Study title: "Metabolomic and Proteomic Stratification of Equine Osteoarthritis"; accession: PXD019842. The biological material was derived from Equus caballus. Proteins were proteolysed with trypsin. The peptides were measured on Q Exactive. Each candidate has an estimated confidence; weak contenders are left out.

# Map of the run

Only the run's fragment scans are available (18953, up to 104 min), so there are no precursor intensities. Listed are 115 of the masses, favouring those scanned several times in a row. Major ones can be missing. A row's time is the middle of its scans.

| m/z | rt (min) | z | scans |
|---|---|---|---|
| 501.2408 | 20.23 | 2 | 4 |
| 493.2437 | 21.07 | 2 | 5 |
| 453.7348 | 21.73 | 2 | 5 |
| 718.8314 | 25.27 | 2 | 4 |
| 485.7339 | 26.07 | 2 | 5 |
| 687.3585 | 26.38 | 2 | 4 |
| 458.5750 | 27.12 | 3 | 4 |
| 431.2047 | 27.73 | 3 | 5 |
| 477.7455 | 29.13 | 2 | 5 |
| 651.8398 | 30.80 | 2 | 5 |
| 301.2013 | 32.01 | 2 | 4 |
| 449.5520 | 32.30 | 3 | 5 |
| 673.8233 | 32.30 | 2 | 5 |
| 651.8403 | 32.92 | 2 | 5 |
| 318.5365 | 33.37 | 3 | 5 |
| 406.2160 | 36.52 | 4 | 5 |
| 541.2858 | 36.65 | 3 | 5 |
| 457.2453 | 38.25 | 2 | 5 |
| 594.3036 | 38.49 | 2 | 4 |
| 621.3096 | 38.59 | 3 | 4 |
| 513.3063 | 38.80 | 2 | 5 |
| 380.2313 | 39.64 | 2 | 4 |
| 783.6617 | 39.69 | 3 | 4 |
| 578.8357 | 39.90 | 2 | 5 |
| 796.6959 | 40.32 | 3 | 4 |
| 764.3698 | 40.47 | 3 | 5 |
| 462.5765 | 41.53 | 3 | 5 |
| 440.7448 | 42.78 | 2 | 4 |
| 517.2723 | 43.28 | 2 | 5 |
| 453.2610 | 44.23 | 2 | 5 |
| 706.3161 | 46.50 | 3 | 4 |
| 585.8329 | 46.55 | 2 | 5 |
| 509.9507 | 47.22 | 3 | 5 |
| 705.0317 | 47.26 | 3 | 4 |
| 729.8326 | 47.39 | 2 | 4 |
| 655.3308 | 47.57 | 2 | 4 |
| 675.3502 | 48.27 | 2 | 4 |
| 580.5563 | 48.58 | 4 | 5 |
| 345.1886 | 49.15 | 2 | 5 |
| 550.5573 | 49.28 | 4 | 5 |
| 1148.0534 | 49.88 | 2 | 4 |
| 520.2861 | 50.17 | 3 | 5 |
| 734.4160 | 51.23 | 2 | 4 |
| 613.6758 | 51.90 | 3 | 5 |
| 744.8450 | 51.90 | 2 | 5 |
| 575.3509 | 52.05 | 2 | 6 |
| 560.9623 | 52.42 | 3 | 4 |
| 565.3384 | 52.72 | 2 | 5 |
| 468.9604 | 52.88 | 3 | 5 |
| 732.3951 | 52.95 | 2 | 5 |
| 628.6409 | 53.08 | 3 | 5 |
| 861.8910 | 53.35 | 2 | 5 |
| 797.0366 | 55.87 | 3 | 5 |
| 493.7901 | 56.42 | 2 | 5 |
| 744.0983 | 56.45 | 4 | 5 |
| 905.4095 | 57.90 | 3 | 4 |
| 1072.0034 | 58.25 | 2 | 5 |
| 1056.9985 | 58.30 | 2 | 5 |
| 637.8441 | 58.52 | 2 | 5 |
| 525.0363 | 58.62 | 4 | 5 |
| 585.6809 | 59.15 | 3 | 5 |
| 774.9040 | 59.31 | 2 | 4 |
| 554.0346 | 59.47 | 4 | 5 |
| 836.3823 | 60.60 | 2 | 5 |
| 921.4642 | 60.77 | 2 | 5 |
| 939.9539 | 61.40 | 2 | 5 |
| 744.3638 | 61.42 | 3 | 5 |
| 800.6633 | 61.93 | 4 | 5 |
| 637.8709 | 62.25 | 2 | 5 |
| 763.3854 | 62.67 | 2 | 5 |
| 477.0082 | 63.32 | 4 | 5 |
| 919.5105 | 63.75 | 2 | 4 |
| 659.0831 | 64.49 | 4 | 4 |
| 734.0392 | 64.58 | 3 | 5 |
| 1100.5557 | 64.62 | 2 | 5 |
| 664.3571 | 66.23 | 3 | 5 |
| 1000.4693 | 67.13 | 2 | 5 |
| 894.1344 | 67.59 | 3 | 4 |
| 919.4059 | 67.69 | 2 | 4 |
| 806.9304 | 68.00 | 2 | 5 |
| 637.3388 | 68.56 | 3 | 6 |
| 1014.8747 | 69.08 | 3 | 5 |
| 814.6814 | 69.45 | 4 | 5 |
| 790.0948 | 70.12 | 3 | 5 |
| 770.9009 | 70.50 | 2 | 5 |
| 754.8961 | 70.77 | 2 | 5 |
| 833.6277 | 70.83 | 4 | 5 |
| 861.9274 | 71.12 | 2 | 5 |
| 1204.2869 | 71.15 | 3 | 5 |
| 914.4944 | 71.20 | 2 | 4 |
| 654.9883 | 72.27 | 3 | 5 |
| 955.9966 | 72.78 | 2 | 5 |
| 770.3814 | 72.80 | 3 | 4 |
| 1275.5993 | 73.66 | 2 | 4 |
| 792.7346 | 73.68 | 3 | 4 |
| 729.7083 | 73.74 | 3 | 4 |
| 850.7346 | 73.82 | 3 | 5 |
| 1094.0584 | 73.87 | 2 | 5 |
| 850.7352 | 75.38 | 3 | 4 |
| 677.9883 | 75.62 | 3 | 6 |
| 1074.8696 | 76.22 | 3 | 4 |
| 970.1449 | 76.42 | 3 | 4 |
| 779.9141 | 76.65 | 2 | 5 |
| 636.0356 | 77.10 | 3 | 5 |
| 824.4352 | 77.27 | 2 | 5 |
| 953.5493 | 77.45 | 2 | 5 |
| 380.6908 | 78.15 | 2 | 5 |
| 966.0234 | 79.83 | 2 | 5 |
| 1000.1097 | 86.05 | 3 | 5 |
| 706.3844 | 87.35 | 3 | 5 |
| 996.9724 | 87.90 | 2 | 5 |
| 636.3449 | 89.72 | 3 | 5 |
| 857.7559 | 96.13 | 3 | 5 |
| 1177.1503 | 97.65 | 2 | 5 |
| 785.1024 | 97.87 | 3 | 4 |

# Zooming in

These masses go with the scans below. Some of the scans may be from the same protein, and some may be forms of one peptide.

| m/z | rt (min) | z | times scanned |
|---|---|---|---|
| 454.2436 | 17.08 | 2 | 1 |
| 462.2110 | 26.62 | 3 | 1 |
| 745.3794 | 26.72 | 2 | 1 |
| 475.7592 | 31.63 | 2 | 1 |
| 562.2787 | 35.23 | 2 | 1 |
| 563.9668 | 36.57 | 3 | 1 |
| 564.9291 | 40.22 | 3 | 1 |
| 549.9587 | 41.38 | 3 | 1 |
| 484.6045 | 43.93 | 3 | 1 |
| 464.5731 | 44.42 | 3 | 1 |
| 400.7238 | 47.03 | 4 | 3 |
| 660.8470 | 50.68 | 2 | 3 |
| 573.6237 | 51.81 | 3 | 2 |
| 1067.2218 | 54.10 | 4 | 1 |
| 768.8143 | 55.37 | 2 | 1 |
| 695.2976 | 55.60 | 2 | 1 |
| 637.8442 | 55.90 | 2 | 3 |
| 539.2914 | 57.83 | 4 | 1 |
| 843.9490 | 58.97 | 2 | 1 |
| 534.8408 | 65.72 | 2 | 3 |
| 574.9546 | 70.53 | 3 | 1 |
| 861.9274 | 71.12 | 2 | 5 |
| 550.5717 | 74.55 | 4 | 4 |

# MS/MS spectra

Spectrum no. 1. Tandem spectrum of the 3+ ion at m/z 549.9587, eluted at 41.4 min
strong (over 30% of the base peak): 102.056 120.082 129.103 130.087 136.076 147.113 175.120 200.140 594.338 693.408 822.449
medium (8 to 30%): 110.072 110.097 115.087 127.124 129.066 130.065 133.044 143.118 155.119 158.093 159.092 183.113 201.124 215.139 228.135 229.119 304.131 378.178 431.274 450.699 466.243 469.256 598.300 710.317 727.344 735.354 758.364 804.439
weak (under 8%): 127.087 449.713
Suggested sequence: [Delta:H(2)C(2)]-KWQEEVEVYRQK
Confidence: high
Peak identities:
- Imm-E, 102.056
- a1, 127.124
- y1-H2O, 129.103
- y1-NH3, 130.087
- Imm-Y, 136.076
- y1, 147.113
- b1, 155.119
- Imm-W, 159.092
- internal EV-CO, 201.124
- internal EV, 229.119
- y3, 431.274
- b3, 469.256
- y4, 594.338
- b4, 598.300
- y5, 693.408
- b5-NH3, 710.317
- b5, 727.344
- y6-H2O, 804.439
- y6, 822.449

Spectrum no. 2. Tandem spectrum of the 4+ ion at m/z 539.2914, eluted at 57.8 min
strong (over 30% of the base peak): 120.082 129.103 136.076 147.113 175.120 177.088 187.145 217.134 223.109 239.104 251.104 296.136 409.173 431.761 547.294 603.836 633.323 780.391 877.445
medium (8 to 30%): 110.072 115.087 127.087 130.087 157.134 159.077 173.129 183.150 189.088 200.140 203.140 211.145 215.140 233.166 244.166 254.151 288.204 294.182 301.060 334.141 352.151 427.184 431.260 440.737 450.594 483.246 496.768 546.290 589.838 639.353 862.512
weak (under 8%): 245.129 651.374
Suggested sequence: [Carbamidomethyl]-THVESLRVNLAPFSEELR
Confidence: low
Other possibilities: TH[Carbamidomethyl]VESLRVNLAPFSEELR - very low
Localization is not certain.
Peak identities (best match):
- Imm-H, 110.072
- Imm-F, 120.082
- b1, 159.077
- y1, 175.120
- y2, 288.204
- b2, 296.136
- b7++, 440.737
- y4, 546.290
- b9++, 547.294
- b10++, 603.836
- y5, 633.323
- b11++, 639.353
- y6, 780.391
- y7, 877.445

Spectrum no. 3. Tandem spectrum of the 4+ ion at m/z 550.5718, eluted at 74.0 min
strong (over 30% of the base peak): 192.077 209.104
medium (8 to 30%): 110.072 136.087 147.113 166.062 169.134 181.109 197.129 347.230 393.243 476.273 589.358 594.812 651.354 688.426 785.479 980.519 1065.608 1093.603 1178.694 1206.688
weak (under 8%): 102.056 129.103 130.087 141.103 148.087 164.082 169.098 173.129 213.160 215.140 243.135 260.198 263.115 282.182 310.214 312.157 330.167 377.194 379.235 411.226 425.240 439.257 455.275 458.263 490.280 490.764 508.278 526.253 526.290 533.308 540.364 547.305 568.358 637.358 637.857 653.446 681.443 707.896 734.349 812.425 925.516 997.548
Suggested sequence: AHPALEDLRQGLLPVLESLK
Confidence: very high
Peak identities:
- Imm-E, 102.056
- Imm-H, 110.072
- y1-H2O, 129.103
- y1-NH3, 130.087
- internal PA-CO, 141.103
- y1, 147.113
- internal PA, 169.098
- internal PV-CO, 169.134
- a2, 181.109
- internal PV, 197.129
- b2, 209.104
- internal VL, 213.160
- internal LE-CO, 215.140
- internal LE, 243.135
- y2, 260.198
- internal PAL, 282.182
- internal LPV, 310.214
- internal LES-H2O, 312.157
- internal LES, 330.167
- y3, 347.230
- b4, 377.194
- y7++, 393.243
- internal PALE, 411.226
- internal PVLE, 439.257
- internal LRQG, 455.275
- y4-H2O, 458.263
- y4, 476.273
- b5, 490.280
- internal PALED, 526.253
- internal PVLES, 526.290
- y5, 589.358
- b11++, 594.812
- b12++, 651.354
- y6, 688.426
- b13++, 707.896
- b7, 734.349
- y7, 785.479

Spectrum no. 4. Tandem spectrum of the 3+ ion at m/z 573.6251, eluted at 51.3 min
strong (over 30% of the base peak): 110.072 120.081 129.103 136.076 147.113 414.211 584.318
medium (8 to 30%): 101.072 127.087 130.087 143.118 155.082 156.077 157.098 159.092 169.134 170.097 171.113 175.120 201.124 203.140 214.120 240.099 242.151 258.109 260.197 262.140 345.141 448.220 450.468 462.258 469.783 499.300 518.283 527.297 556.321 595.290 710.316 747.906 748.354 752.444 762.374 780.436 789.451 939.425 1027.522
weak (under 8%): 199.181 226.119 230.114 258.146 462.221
Suggested sequence: REQLGPVTQDFWDK
Confidence: very high
Peak identities:
- Imm-Q, 101.072
- Imm-F, 120.081
- internal GP-CO, 127.087
- y1-H2O, 129.103
- y1-NH3, 130.087
- internal LG-CO, 143.118
- y1, 147.113
- internal GP, 155.082
- Imm-W, 159.092
- internal LG, 171.113
- internal VT, 201.124
- internal TQ, 230.114
- internal EQ-H2O, 240.099
- internal QL, 242.151
- internal EQ, 258.109
- y2, 262.140
- internal TQD, 345.141
- b3, 414.211
- y3, 448.220
- a4, 499.300
- b4, 527.297
- a5, 556.321
- b5, 584.318
- y4, 595.290
- y5, 710.316
- a7, 752.444
- b7, 780.436
- y7, 939.425

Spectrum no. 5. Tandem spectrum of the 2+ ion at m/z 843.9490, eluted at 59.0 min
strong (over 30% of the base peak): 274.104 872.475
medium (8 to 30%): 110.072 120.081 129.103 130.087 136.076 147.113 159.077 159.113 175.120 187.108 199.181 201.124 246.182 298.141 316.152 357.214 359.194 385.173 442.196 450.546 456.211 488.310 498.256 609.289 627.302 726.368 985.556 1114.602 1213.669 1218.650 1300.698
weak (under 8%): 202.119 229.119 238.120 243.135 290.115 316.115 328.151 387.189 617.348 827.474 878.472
Suggested sequence: TGDLSVELPSAELEVK
Confidence: very high
Peak identities:
- y1-H2O, 129.103
- y1-NH3, 130.087
- y1, 147.113
- b2, 159.077
- internal SV-CO, 159.113
- internal SV, 187.108
- internal LS, 201.124
- internal DL, 229.119
- internal EL, 243.135
- y2, 246.182
- b3, 274.104
- internal DLS-H2O, 298.141
- internal DLS, 316.152
- y3-H2O, 357.214
- a4, 359.194
- internal PSAE, 385.173
- b4, 387.189
- b5-H2O, 456.211
- y4, 488.310
- internal PSAEL, 498.256
- y5, 617.348
- internal PSAELE, 627.302
- y8, 872.475
- y9, 985.556
- y10, 1114.602
- y11, 1213.669
- y12, 1300.698

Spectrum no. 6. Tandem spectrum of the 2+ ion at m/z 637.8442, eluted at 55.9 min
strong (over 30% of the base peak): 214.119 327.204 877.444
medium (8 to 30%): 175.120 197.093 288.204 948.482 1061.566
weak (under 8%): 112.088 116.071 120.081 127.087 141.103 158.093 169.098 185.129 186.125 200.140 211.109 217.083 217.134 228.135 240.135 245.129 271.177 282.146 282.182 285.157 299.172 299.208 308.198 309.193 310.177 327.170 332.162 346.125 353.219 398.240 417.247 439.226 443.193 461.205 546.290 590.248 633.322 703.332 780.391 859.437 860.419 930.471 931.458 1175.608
Suggested sequence: VNLAPFSEELR
Confidence: very high
Peak identities:
- Imm-R-NH3, 112.088
- Imm-F, 120.081
- internal AP-CO, 141.103
- y1-NH3, 158.093
- internal AP, 169.098
- y1, 175.120
- internal LA, 185.129
- a2, 186.125
- b2-NH3, 197.093
- internal NL-CO, 200.140
- b2, 214.119
- internal SE, 217.083
- internal PF-CO, 217.134
- internal NL, 228.135
- internal PF, 245.129
- y2-NH3, 271.177
- internal LAP, 282.182
- y2, 288.204
- internal NLA, 299.172
- a3, 299.208
- b3-H2O, 309.193
- b3-NH3, 310.177
- b3, 327.204
- internal PFS, 332.162
- internal SEE, 346.125
- b4, 398.240
- y3, 417.247
- y7++, 439.226
- internal PFSE, 461.205
- y4, 546.290
- internal PFSEE, 590.248
- y5, 633.322
- internal PFSEEL, 703.332
- y6, 780.391
- y7-H2O, 859.437
- y7-NH3, 860.419
- y7, 877.444
- y8-H2O, 930.471
- y8-NH3, 931.458
- y8, 948.482
- y9, 1061.566
- y10, 1175.608

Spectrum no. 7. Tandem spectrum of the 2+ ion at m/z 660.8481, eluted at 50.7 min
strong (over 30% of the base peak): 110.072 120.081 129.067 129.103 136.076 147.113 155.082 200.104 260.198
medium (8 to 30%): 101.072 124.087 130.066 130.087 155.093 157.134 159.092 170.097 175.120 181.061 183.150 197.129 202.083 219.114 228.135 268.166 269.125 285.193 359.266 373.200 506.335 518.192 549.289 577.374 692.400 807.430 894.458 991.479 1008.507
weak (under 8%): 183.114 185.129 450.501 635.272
Suggested sequence: AGALNSN[Deamidated]DAFVLK
Confidence: very high
Peak identities:
- a2, 101.072
- Imm-F, 120.081
- b2, 129.067
- y1-H2O, 129.103
- y1-NH3, 130.087
- y1, 147.113
- internal AL-CO, 157.134
- internal AL, 185.129
- b3, 200.104
- internal NS, 202.083
- internal AF, 219.114
- internal LN, 228.135
- y2, 260.198
- y3, 359.266
- y4, 506.335
- y5, 577.374
- y6, 692.400
- y7, 807.430
- y8, 894.458
- y9-NH3, 991.479
- y9, 1008.507

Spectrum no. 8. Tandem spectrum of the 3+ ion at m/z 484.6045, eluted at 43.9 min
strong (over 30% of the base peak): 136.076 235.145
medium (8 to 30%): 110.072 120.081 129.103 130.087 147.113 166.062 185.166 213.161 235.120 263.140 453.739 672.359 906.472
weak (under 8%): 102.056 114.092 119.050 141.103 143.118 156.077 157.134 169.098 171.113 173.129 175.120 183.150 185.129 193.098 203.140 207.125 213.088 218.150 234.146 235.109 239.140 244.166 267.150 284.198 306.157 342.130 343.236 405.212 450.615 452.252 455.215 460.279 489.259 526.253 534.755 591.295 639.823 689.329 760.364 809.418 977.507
Suggested sequence: VYVLAPHPDELAK
Confidence: very high
Peak identities:
- Imm-E, 102.056
- Imm-H, 110.072
- y1-H2O, 129.103
- y1-NH3, 130.087
- Imm-Y, 136.076
- internal AP-CO, 141.103
- y1, 147.113
- internal LA-CO, 157.134
- internal AP, 169.098
- internal LA, 185.129
- internal VL-CO, 185.166
- internal PH-CO, 207.125
- internal PD, 213.088
- internal VL, 213.161
- y2, 218.150
- internal PH, 235.120
- a2, 235.145
- b2, 263.140
- internal VLA, 284.198
- internal APH, 306.157
- internal PDE, 342.130
- y7++, 405.212
- y8++, 453.739
- internal PDEL, 455.215
- y4, 460.279
- y9++, 489.259
- internal PDELA, 526.253
- y6, 672.359
- internal PHPDEL, 689.329
- y7, 809.418
- y8, 906.472
- y9, 977.507

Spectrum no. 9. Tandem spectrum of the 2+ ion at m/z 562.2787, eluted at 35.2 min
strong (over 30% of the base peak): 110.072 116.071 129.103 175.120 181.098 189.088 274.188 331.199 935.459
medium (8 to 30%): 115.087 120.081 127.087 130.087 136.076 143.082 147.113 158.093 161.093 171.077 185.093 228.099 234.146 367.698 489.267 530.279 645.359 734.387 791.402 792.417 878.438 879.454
Suggested sequence: M[Oxidation]PSFGVSAPSK
Confidence: very high
Peak identities:
- Imm-F, 120.081
- y1-H2O, 129.103
- y1-NH3, 130.087
- y1, 147.113
- b2-CH4SO, 181.098
- y2, 234.146
- y3, 331.199
- y5, 489.267
- p-CH4SO++, 530.279
- y7, 645.359
- y9, 879.454

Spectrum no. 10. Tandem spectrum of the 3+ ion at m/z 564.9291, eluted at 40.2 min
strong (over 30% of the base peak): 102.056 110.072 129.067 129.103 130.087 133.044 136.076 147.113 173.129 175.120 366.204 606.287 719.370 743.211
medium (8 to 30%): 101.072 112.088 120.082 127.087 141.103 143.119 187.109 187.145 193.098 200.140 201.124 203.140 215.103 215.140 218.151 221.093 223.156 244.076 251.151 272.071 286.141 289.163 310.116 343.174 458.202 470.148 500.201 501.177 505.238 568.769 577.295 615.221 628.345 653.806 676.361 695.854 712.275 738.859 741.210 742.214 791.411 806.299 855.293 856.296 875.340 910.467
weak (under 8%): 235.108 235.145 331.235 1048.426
Suggested sequence: NPC[Carbamidomethyl]QDPYVLTSENR
Confidence: very high
Peak identities:
- Imm-Q, 101.072
- Imm-E, 102.056
- Imm-R-NH3, 112.088
- Imm-C(cam), 133.044
- Imm-Y, 136.076
- y1, 175.120
- y2, 289.163
- internal PC[Carbamidomethyl]QD, 501.177
- y4, 505.238
- y5, 606.287
- b5, 615.221
- b6, 712.275
- y6, 719.370
- b7, 875.340

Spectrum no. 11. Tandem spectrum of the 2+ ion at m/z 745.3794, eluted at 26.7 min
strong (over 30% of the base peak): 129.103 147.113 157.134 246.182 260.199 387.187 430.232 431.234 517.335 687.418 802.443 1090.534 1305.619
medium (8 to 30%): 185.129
Suggested sequence: LAGGTGAC[Carbamidomethyl]N[Deamidated]GRVEVK
Confidence: high
Peak identities:
- y1-H2O, 129.103
- y1, 147.113
- a2, 157.134
- b2, 185.129
- y2, 246.182
- y6, 687.418
- y7, 802.443
- y10, 1090.534
- y13, 1305.619

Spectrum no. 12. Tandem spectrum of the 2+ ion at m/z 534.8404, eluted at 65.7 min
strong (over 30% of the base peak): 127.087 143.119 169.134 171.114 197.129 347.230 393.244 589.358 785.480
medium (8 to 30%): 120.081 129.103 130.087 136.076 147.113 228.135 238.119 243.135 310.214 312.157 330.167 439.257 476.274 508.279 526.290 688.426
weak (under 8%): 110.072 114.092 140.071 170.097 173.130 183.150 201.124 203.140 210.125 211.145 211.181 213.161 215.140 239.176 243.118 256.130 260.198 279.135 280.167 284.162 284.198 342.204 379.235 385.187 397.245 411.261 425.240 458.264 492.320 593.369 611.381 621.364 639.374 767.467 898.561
Against scan 3, this peptide measures about 1130.59 Da lighter. Recurring here: that scan's y1, y2, y3, y4, y5, y6, y7 and y7++.
Suggested sequence: GLLPVLESLK
Confidence: very high
Peak identities:
- y1-H2O, 129.103
- y1-NH3, 130.087
- a2, 143.119
- y1, 147.113
- internal PV-CO, 169.134
- b2, 171.114
- internal SL-CO, 173.130
- internal LP-CO, 183.150
- internal PV, 197.129
- internal SL, 201.124
- internal LP, 211.145
- internal VL, 213.161
- internal LE-CO, 215.140
- internal LE, 243.135
- y2, 260.198
- b3, 284.198
- internal LPV, 310.214
- internal LES-H2O, 312.157
- internal LES, 330.167
- internal VLE, 342.204
- y3, 347.230
- y7++, 393.244
- internal PVLE, 439.257
- y4-H2O, 458.264
- y4, 476.274
- internal PVLES, 526.290
- y5, 589.358
- internal PVLESL, 639.374
- y6, 688.426
- y7-H2O, 767.467
- y7, 785.480
- y8, 898.561

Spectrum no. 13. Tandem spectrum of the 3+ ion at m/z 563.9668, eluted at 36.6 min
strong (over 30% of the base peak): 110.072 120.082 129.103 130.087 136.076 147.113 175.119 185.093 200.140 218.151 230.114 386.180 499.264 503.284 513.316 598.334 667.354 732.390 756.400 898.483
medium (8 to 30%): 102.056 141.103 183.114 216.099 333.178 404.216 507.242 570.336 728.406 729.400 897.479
Suggested sequence: RNDLVSATTTQVADAK
Confidence: very high
Peak identities:
- y1-H2O, 129.103
- y1-NH3, 130.087
- y1, 147.113
- y2-H2O, 200.140
- y2, 218.151
- internal TQ, 230.114
- y3, 333.178
- b3, 386.180
- y4, 404.216
- b4, 499.264
- y5, 503.284
- a5, 570.336
- b5, 598.334
- b6-H2O, 667.354
- a7, 728.406
- y7, 732.390
- b7, 756.400

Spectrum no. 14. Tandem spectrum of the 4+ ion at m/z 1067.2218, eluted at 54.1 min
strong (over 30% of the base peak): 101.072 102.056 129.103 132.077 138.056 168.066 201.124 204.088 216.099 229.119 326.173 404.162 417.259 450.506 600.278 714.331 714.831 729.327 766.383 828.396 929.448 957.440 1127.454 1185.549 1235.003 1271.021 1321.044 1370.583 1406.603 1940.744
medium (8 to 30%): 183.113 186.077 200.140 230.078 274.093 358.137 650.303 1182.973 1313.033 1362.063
Suggested sequence: KC[Carbamidomethyl]DPVEVELDNQVVTASQSNIC[Carbamidomethyl]DEESETC[Carbamidomethyl]YAYDRNK
Confidence: high
Peak identities:
- Imm-Q, 101.072
- Imm-E, 102.056
- y1-H2O, 129.103
- internal VT-H2O, 183.113
- internal VT, 201.124
- internal SQ, 216.099
- internal VE, 229.119
- internal DN, 230.078
- internal PVE, 326.173
- internal DNQ, 358.137
- b3, 404.162
- y3, 417.259
- b5, 600.278
- b11++, 650.303
- b12++, 714.331
- b12++ M+1, 714.831
- b6, 729.327
- y6, 766.383
- b7, 828.396
- y7, 929.448
- b8, 957.440
- y18++, 1127.454
- y19-NH3++, 1182.973
- b10, 1185.549
- y20++, 1235.003
- y22++, 1321.044
- y23-NH3++, 1362.063
- y23++, 1370.583
- y11, 1406.603

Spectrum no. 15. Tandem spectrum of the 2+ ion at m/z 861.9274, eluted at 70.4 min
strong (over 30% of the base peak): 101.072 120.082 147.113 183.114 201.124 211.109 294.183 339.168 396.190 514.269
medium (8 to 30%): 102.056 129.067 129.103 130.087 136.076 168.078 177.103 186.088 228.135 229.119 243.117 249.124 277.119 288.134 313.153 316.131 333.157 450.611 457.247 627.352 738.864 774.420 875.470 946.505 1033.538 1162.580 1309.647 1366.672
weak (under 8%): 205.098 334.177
Suggested sequence: EVQGFESATFLGYFK
Confidence: very high
Peak identities:
- Imm-Q, 101.072
- a1, 102.056
- Imm-F, 120.082
- y1-H2O, 129.103
- y1-NH3, 130.087
- Imm-Y, 136.076
- y1, 147.113
- internal GF-CO, 177.103
- internal QG, 186.088
- a2, 201.124
- internal GF, 205.098
- b2-H2O, 211.109
- internal VQ, 228.135
- b2, 229.119
- internal TF, 249.124
- internal FE, 277.119
- y2, 294.183
- internal QGF, 333.157
- internal LGY, 334.177
- b3-H2O, 339.168
- b4-H2O, 396.190
- y3, 457.247
- y4, 514.269
- y5, 627.352
- y13-H2O++, 738.864
- y6, 774.420
- y7, 875.470
- y8, 946.505
- y9, 1033.538
- y10, 1162.580
- y11, 1309.647
- y12, 1366.672

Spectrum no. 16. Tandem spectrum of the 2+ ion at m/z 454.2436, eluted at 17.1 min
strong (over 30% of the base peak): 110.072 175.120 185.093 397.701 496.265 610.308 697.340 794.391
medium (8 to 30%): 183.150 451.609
Suggested sequence: IPSNPSHR
Confidence: very high
Peak identities:
- Imm-H, 110.072
- y1, 175.120
- a2, 183.150
- internal PS, 185.093
- y7++, 397.701
- y4, 496.265
- y5, 610.308
- y6, 697.340
- y7, 794.391

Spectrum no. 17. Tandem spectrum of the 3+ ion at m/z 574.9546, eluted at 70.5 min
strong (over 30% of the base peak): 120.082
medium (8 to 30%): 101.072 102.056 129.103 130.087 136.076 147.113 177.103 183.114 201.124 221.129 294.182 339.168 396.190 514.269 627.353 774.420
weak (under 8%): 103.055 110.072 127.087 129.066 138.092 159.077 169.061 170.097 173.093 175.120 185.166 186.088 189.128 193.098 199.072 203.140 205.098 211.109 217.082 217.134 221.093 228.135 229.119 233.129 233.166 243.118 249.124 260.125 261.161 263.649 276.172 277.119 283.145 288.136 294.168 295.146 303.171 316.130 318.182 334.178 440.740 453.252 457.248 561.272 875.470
Same neutral mass as scan 15, in a different charge state and at about the same time. Shared peaks include that scan's b2, y1, y2, y3, y4, y5, y6 and y7.
Suggested sequence: EVQGFESATFLGYFK
Confidence: very high
Peak identities:
- Imm-Q, 101.072
- a1, 102.056
- Imm-F, 120.082
- y1-H2O, 129.103
- y1-NH3, 130.087
- Imm-Y, 136.076
- y1, 147.113
- internal SA, 159.077
- internal AT, 173.093
- internal GF-CO, 177.103
- internal QG, 186.088
- internal GY-CO, 193.098
- internal ES-H2O, 199.072
- a2, 201.124
- internal GF, 205.098
- b2-H2O, 211.109
- internal ES, 217.082
- internal GY, 221.093
- internal VQ, 228.135
- b2, 229.119
- internal FL-CO, 233.166
- y4-NH3++, 249.124
- internal SAT, 260.125
- internal FL, 261.161
- y2-H2O, 276.172
- internal FE, 277.119
- y2, 294.182
- internal FLG, 318.182
- internal LGY, 334.178
- b3-H2O, 339.168
- b4-H2O, 396.190
- y3, 457.248
- y4, 514.269
- b5, 561.272
- y5, 627.353
- y6, 774.420
- y7, 875.470

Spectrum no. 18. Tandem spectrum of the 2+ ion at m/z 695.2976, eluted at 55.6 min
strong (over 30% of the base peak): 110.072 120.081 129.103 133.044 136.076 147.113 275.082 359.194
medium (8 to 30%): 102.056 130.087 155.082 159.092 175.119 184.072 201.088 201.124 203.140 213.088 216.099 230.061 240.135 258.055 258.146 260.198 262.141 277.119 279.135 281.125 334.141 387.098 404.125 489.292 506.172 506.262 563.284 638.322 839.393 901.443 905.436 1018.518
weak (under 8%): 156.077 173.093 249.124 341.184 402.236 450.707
Suggested sequence: C[Carbamidomethyl]NEFFEGFPDK
Confidence: very high
Peak identities:
- Imm-E, 102.056
- Imm-F, 120.081
- y1-H2O, 129.103
- y1-NH3, 130.087
- a1, 133.044
- y1, 147.113
- internal PD, 213.088
- internal EF-CO, 249.124
- b2-NH3, 258.055
- y2, 262.141
- b2, 275.082
- internal EF, 277.119
- internal FEG, 334.141
- y3-H2O, 341.184
- y3, 359.194
- b3-NH3, 387.098
- b3, 404.125
- y4, 506.262
- y5, 563.284
- y7, 839.393

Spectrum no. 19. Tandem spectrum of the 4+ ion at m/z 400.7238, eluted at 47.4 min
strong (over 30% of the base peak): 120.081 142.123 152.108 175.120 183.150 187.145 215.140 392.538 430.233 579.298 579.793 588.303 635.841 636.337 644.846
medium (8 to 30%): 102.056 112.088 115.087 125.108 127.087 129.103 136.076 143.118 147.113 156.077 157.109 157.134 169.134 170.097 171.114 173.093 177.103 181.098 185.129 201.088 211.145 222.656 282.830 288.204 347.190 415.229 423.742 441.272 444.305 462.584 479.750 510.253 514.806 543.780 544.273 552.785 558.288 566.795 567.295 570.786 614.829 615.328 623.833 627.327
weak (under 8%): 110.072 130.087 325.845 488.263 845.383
Suggested sequence: LTPLAEEMRDRLR
Confidence: very high
Peak identities:
- Imm-E, 102.056
- Imm-R-NH3, 112.088
- y1-H2O, 157.109
- internal LA-CO, 157.134
- internal AE-CO, 173.093
- y1, 175.120
- internal PL-CO, 183.150
- internal LA, 185.129
- a2, 187.145
- internal AE, 201.088
- internal PL, 211.145
- b2, 215.140
- y3++, 222.656
- y6+++, 282.830
- y2, 288.204
- y7+++, 325.845
- y11++++, 347.190
- y9+++, 392.538
- y6-NH3++, 415.229
- y6++, 423.742
- y10+++, 430.233
- y3, 444.305
- y11+++, 462.584
- y7-NH3++, 479.750
- y7++, 488.263
- y8-H2O++, 543.780
- y8-NH3++, 544.273
- y8++, 552.785
- y9-H2O++, 579.298
- y9-NH3++, 579.793
- y9++, 588.303
- y10-H2O++, 635.841
- y10-NH3++, 636.337
- y10++, 644.846

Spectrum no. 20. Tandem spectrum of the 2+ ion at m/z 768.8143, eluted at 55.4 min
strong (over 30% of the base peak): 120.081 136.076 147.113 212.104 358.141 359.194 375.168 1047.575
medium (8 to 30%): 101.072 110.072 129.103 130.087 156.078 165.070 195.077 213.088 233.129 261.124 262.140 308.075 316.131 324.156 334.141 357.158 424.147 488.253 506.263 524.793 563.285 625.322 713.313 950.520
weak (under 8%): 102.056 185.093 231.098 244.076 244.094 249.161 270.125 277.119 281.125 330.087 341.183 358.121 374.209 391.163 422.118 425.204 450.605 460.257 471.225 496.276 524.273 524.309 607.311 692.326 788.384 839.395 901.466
Compared with scan 18, this peptide measures about 147.03 Da heavier. Shared peaks include scan 18's y1, y2, y3, y4, y5 and y7. Shifted by that mass: scan 18's b2 to 422.118 (b3 here).
Suggested sequence: M[Oxidation]C[Carbamidomethyl]NEFFEGFPDK
Confidence: very high
Peak identities:
- Imm-E, 102.056
- Imm-F, 120.081
- y1-H2O, 129.103
- y1-NH3, 130.087
- y1, 147.113
- b2-CH4SO, 244.076
- y2, 262.140
- b2, 308.075
- internal FEG-H2O, 316.131
- internal FEG, 334.141
- y3-H2O, 341.183
- b3-CH4SO, 358.121
- y3, 359.194
- internal NEF, 391.163
- b3, 422.118
- y4-H2O, 488.253
- y4, 506.263
- y5, 563.285
- y6, 692.326
- y7, 839.395

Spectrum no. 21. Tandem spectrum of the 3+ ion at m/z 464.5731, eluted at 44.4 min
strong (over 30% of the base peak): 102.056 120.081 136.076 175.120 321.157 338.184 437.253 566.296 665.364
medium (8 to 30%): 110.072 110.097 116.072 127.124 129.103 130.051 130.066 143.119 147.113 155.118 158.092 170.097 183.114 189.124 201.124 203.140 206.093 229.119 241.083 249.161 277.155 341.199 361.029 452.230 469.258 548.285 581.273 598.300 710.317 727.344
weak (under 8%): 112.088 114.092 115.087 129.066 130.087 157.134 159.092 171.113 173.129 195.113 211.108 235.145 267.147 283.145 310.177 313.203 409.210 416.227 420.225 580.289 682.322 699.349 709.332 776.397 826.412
Compared with scan 1, this peptide measures about 256.16 Da lighter. Shared peaks include that scan's b1, b3, b4 and b5. Moved by the same mass: scan 1's y3 to 175.120 (y1 here), y4 to 338.184 (y2 here), y5 to 437.253 (y3 here), y6 to 566.296 (y4 here).
Suggested sequence: [Delta:H(2)C(2)]-KWQEEVEVYR
Confidence: high
Peak identities:
- Imm-E, 102.056
- Imm-R-NH3, 112.088
- a1, 127.124
- Imm-Y, 136.076
- b1, 155.118
- y1-NH3, 158.092
- Imm-W, 159.092
- y1, 175.120
- internal EV-CO, 201.124
- internal EV-H2O, 211.108
- internal EV, 229.119
- a2, 313.203
- y2-NH3, 321.157
- y2, 338.184
- b2, 341.199
- y3-NH3, 420.225
- y3, 437.253
- b3-NH3, 452.230
- b3, 469.258
- y4-H2O, 548.285
- y4, 566.296
- b4-H2O, 580.289
- b4-NH3, 581.273
- b4, 598.300
- y5, 665.364
- a5, 699.349
- b5-H2O, 709.332
- b5-NH3, 710.317
- b5, 727.344
- y6-H2O, 776.397
- b6, 826.412

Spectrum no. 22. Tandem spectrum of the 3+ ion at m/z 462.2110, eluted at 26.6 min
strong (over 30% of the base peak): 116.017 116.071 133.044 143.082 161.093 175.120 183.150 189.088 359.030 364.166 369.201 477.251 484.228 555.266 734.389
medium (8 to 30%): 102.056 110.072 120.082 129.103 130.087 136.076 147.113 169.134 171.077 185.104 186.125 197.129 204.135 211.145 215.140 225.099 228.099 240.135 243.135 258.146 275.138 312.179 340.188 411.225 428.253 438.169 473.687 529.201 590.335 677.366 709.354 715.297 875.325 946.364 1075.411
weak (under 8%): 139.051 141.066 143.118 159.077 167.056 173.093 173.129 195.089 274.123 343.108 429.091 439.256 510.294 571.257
Suggested sequence: VPLEAC[Carbamidomethyl]C[Carbamidomethyl]ADGHR
Confidence: very high
Peak identities:
- Imm-E, 102.056
- Imm-H, 110.072
- Imm-C(cam), 133.044
- a2, 169.134
- y1, 175.120
- y3++, 185.104
- b2, 197.129
- y2, 312.179
- internal PLE, 340.188
- y3, 369.201
- internal PLEA, 411.225
- y7++, 438.169
- b4, 439.256
- y8++, 473.687
- y4, 484.228
- b5, 510.294
- y9-H2O++, 529.201
- y5, 555.266
- internal PLEAC[Carbamidomethyl], 571.257
- y6, 715.297
- y7, 875.325
- y8, 946.364
- y9, 1075.411

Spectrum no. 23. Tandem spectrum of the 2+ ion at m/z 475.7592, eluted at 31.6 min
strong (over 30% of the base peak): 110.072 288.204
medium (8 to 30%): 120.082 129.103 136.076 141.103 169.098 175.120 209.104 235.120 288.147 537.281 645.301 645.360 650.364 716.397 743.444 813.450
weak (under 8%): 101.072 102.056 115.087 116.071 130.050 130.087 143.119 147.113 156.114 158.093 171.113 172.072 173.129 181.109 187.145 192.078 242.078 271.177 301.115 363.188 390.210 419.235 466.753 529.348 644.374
Suggested sequence: HPALEDLR
Confidence: very high
Peak identities:
- Imm-E, 102.056
- Imm-H, 110.072
- internal PA-CO, 141.103
- y1-NH3, 158.093
- internal PA, 169.098
- y1, 175.120
- b2, 235.120
- y2-NH3, 271.177
- b3-H2O, 288.147
- y2, 288.204
- p-H2O++, 466.753
- b6-H2O, 645.301
- y5, 645.360
- y6, 716.397
- y7, 813.450

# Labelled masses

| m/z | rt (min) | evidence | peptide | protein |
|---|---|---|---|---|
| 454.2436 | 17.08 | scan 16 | IPSNPSHR | EFEMP1 |
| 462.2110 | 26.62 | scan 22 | VPLEAC[Carbamidomethyl]C[Carbamidomethyl]ADGHR | FBLN1 |
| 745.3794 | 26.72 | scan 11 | LAGGTGAC[Carbamidomethyl]N[Deamidated]GRVEVK | CD5L |
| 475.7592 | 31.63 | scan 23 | HPALEDLR | APOA1 |
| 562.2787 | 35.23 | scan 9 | M[Oxidation]PSFGVSAPSK | AHNAK nucleoprotein 2 (A0A5F5PN84) |
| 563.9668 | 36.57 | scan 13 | RNDLVSATTTQVADAK | ITIH2 |
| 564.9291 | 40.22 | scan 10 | NPC[Carbamidomethyl]QDPYVLTSENR | EFEMP1 |
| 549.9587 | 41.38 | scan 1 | [Delta:H(2)C(2)]-KWQEEVEVYRQK | APOA1 |
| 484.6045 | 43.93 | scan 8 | VYVLAPHPDELAK | IGHM |
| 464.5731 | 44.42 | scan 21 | [Delta:H(2)C(2)]-KWQEEVEVYR | APOA1 |
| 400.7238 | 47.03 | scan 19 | LTPLAEEMRDRLR | APOA1 |
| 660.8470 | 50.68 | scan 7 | AGALNSN[Deamidated]DAFVLK | GSN |
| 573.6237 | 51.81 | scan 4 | REQLGPVTQDFWDK | APOA1 |
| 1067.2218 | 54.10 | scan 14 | KC[Carbamidomethyl]DPVEVELDNQVVTASQSNIC[Carbamidomethyl]DEESETC[Carbamidomethyl]YAYDRNK | Joining chain of multimeric IgA and IgM (A0A9L0RV55) |
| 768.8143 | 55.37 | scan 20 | M[Oxidation]C[Carbamidomethyl]NEFFEGFPDK | S100A4 |
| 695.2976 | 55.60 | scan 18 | C[Carbamidomethyl]NEFFEGFPDK | S100A4 |
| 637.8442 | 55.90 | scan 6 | VNLAPFSEELR | APOA1 |
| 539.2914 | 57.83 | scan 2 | [Carbamidomethyl]-THVESLRVNLAPFSEELR (site uncertain) | APOA1 |
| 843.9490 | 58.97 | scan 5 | TGDLSVELPSAELEVK | AHNAK nucleoprotein 2 (A0A5F5PN84) |
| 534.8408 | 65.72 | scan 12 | GLLPVLESLK | APOA1 |
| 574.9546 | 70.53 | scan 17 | EVQGFESATFLGYFK | GSN |
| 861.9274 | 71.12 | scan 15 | EVQGFESATFLGYFK | GSN |
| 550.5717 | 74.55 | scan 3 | AHPALEDLRQGLLPVLESLK | APOA1 |

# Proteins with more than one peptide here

- Scans 1, 2, 3, 4, 6, 12, 19, 21 and 23: 9 peptides of Apolipoprotein A-I (APOA1, A0A9L0RR06). These scans cover residues 84-97, 130-141, 149-179 and 215-234 of its 251 residues.
- Scans 5 and 9: 2 peptides of AHNAK nucleoprotein 2 (A0A5F5PN84). These scans cover residues 174-184 and 212-227 of its 2061 residues.
- Scans 7, 15 and 17: 2 peptides of Gelsolin (GSN, Q28372). These scans cover residues 97-111 and 534-546 of its 731 residues.
- Scans 10 and 16: 2 peptides of EGF-containing fibulin-like extracellular matrix protein 1 (EFEMP1, F6PVG3). These scans cover residues 270-277 and 484-497 of its 614 residues.
- Scans 18 and 20: 2 peptides of Protein S100 (S100A4, F6UF75). These scans cover residues 85-96 of its 101 residues.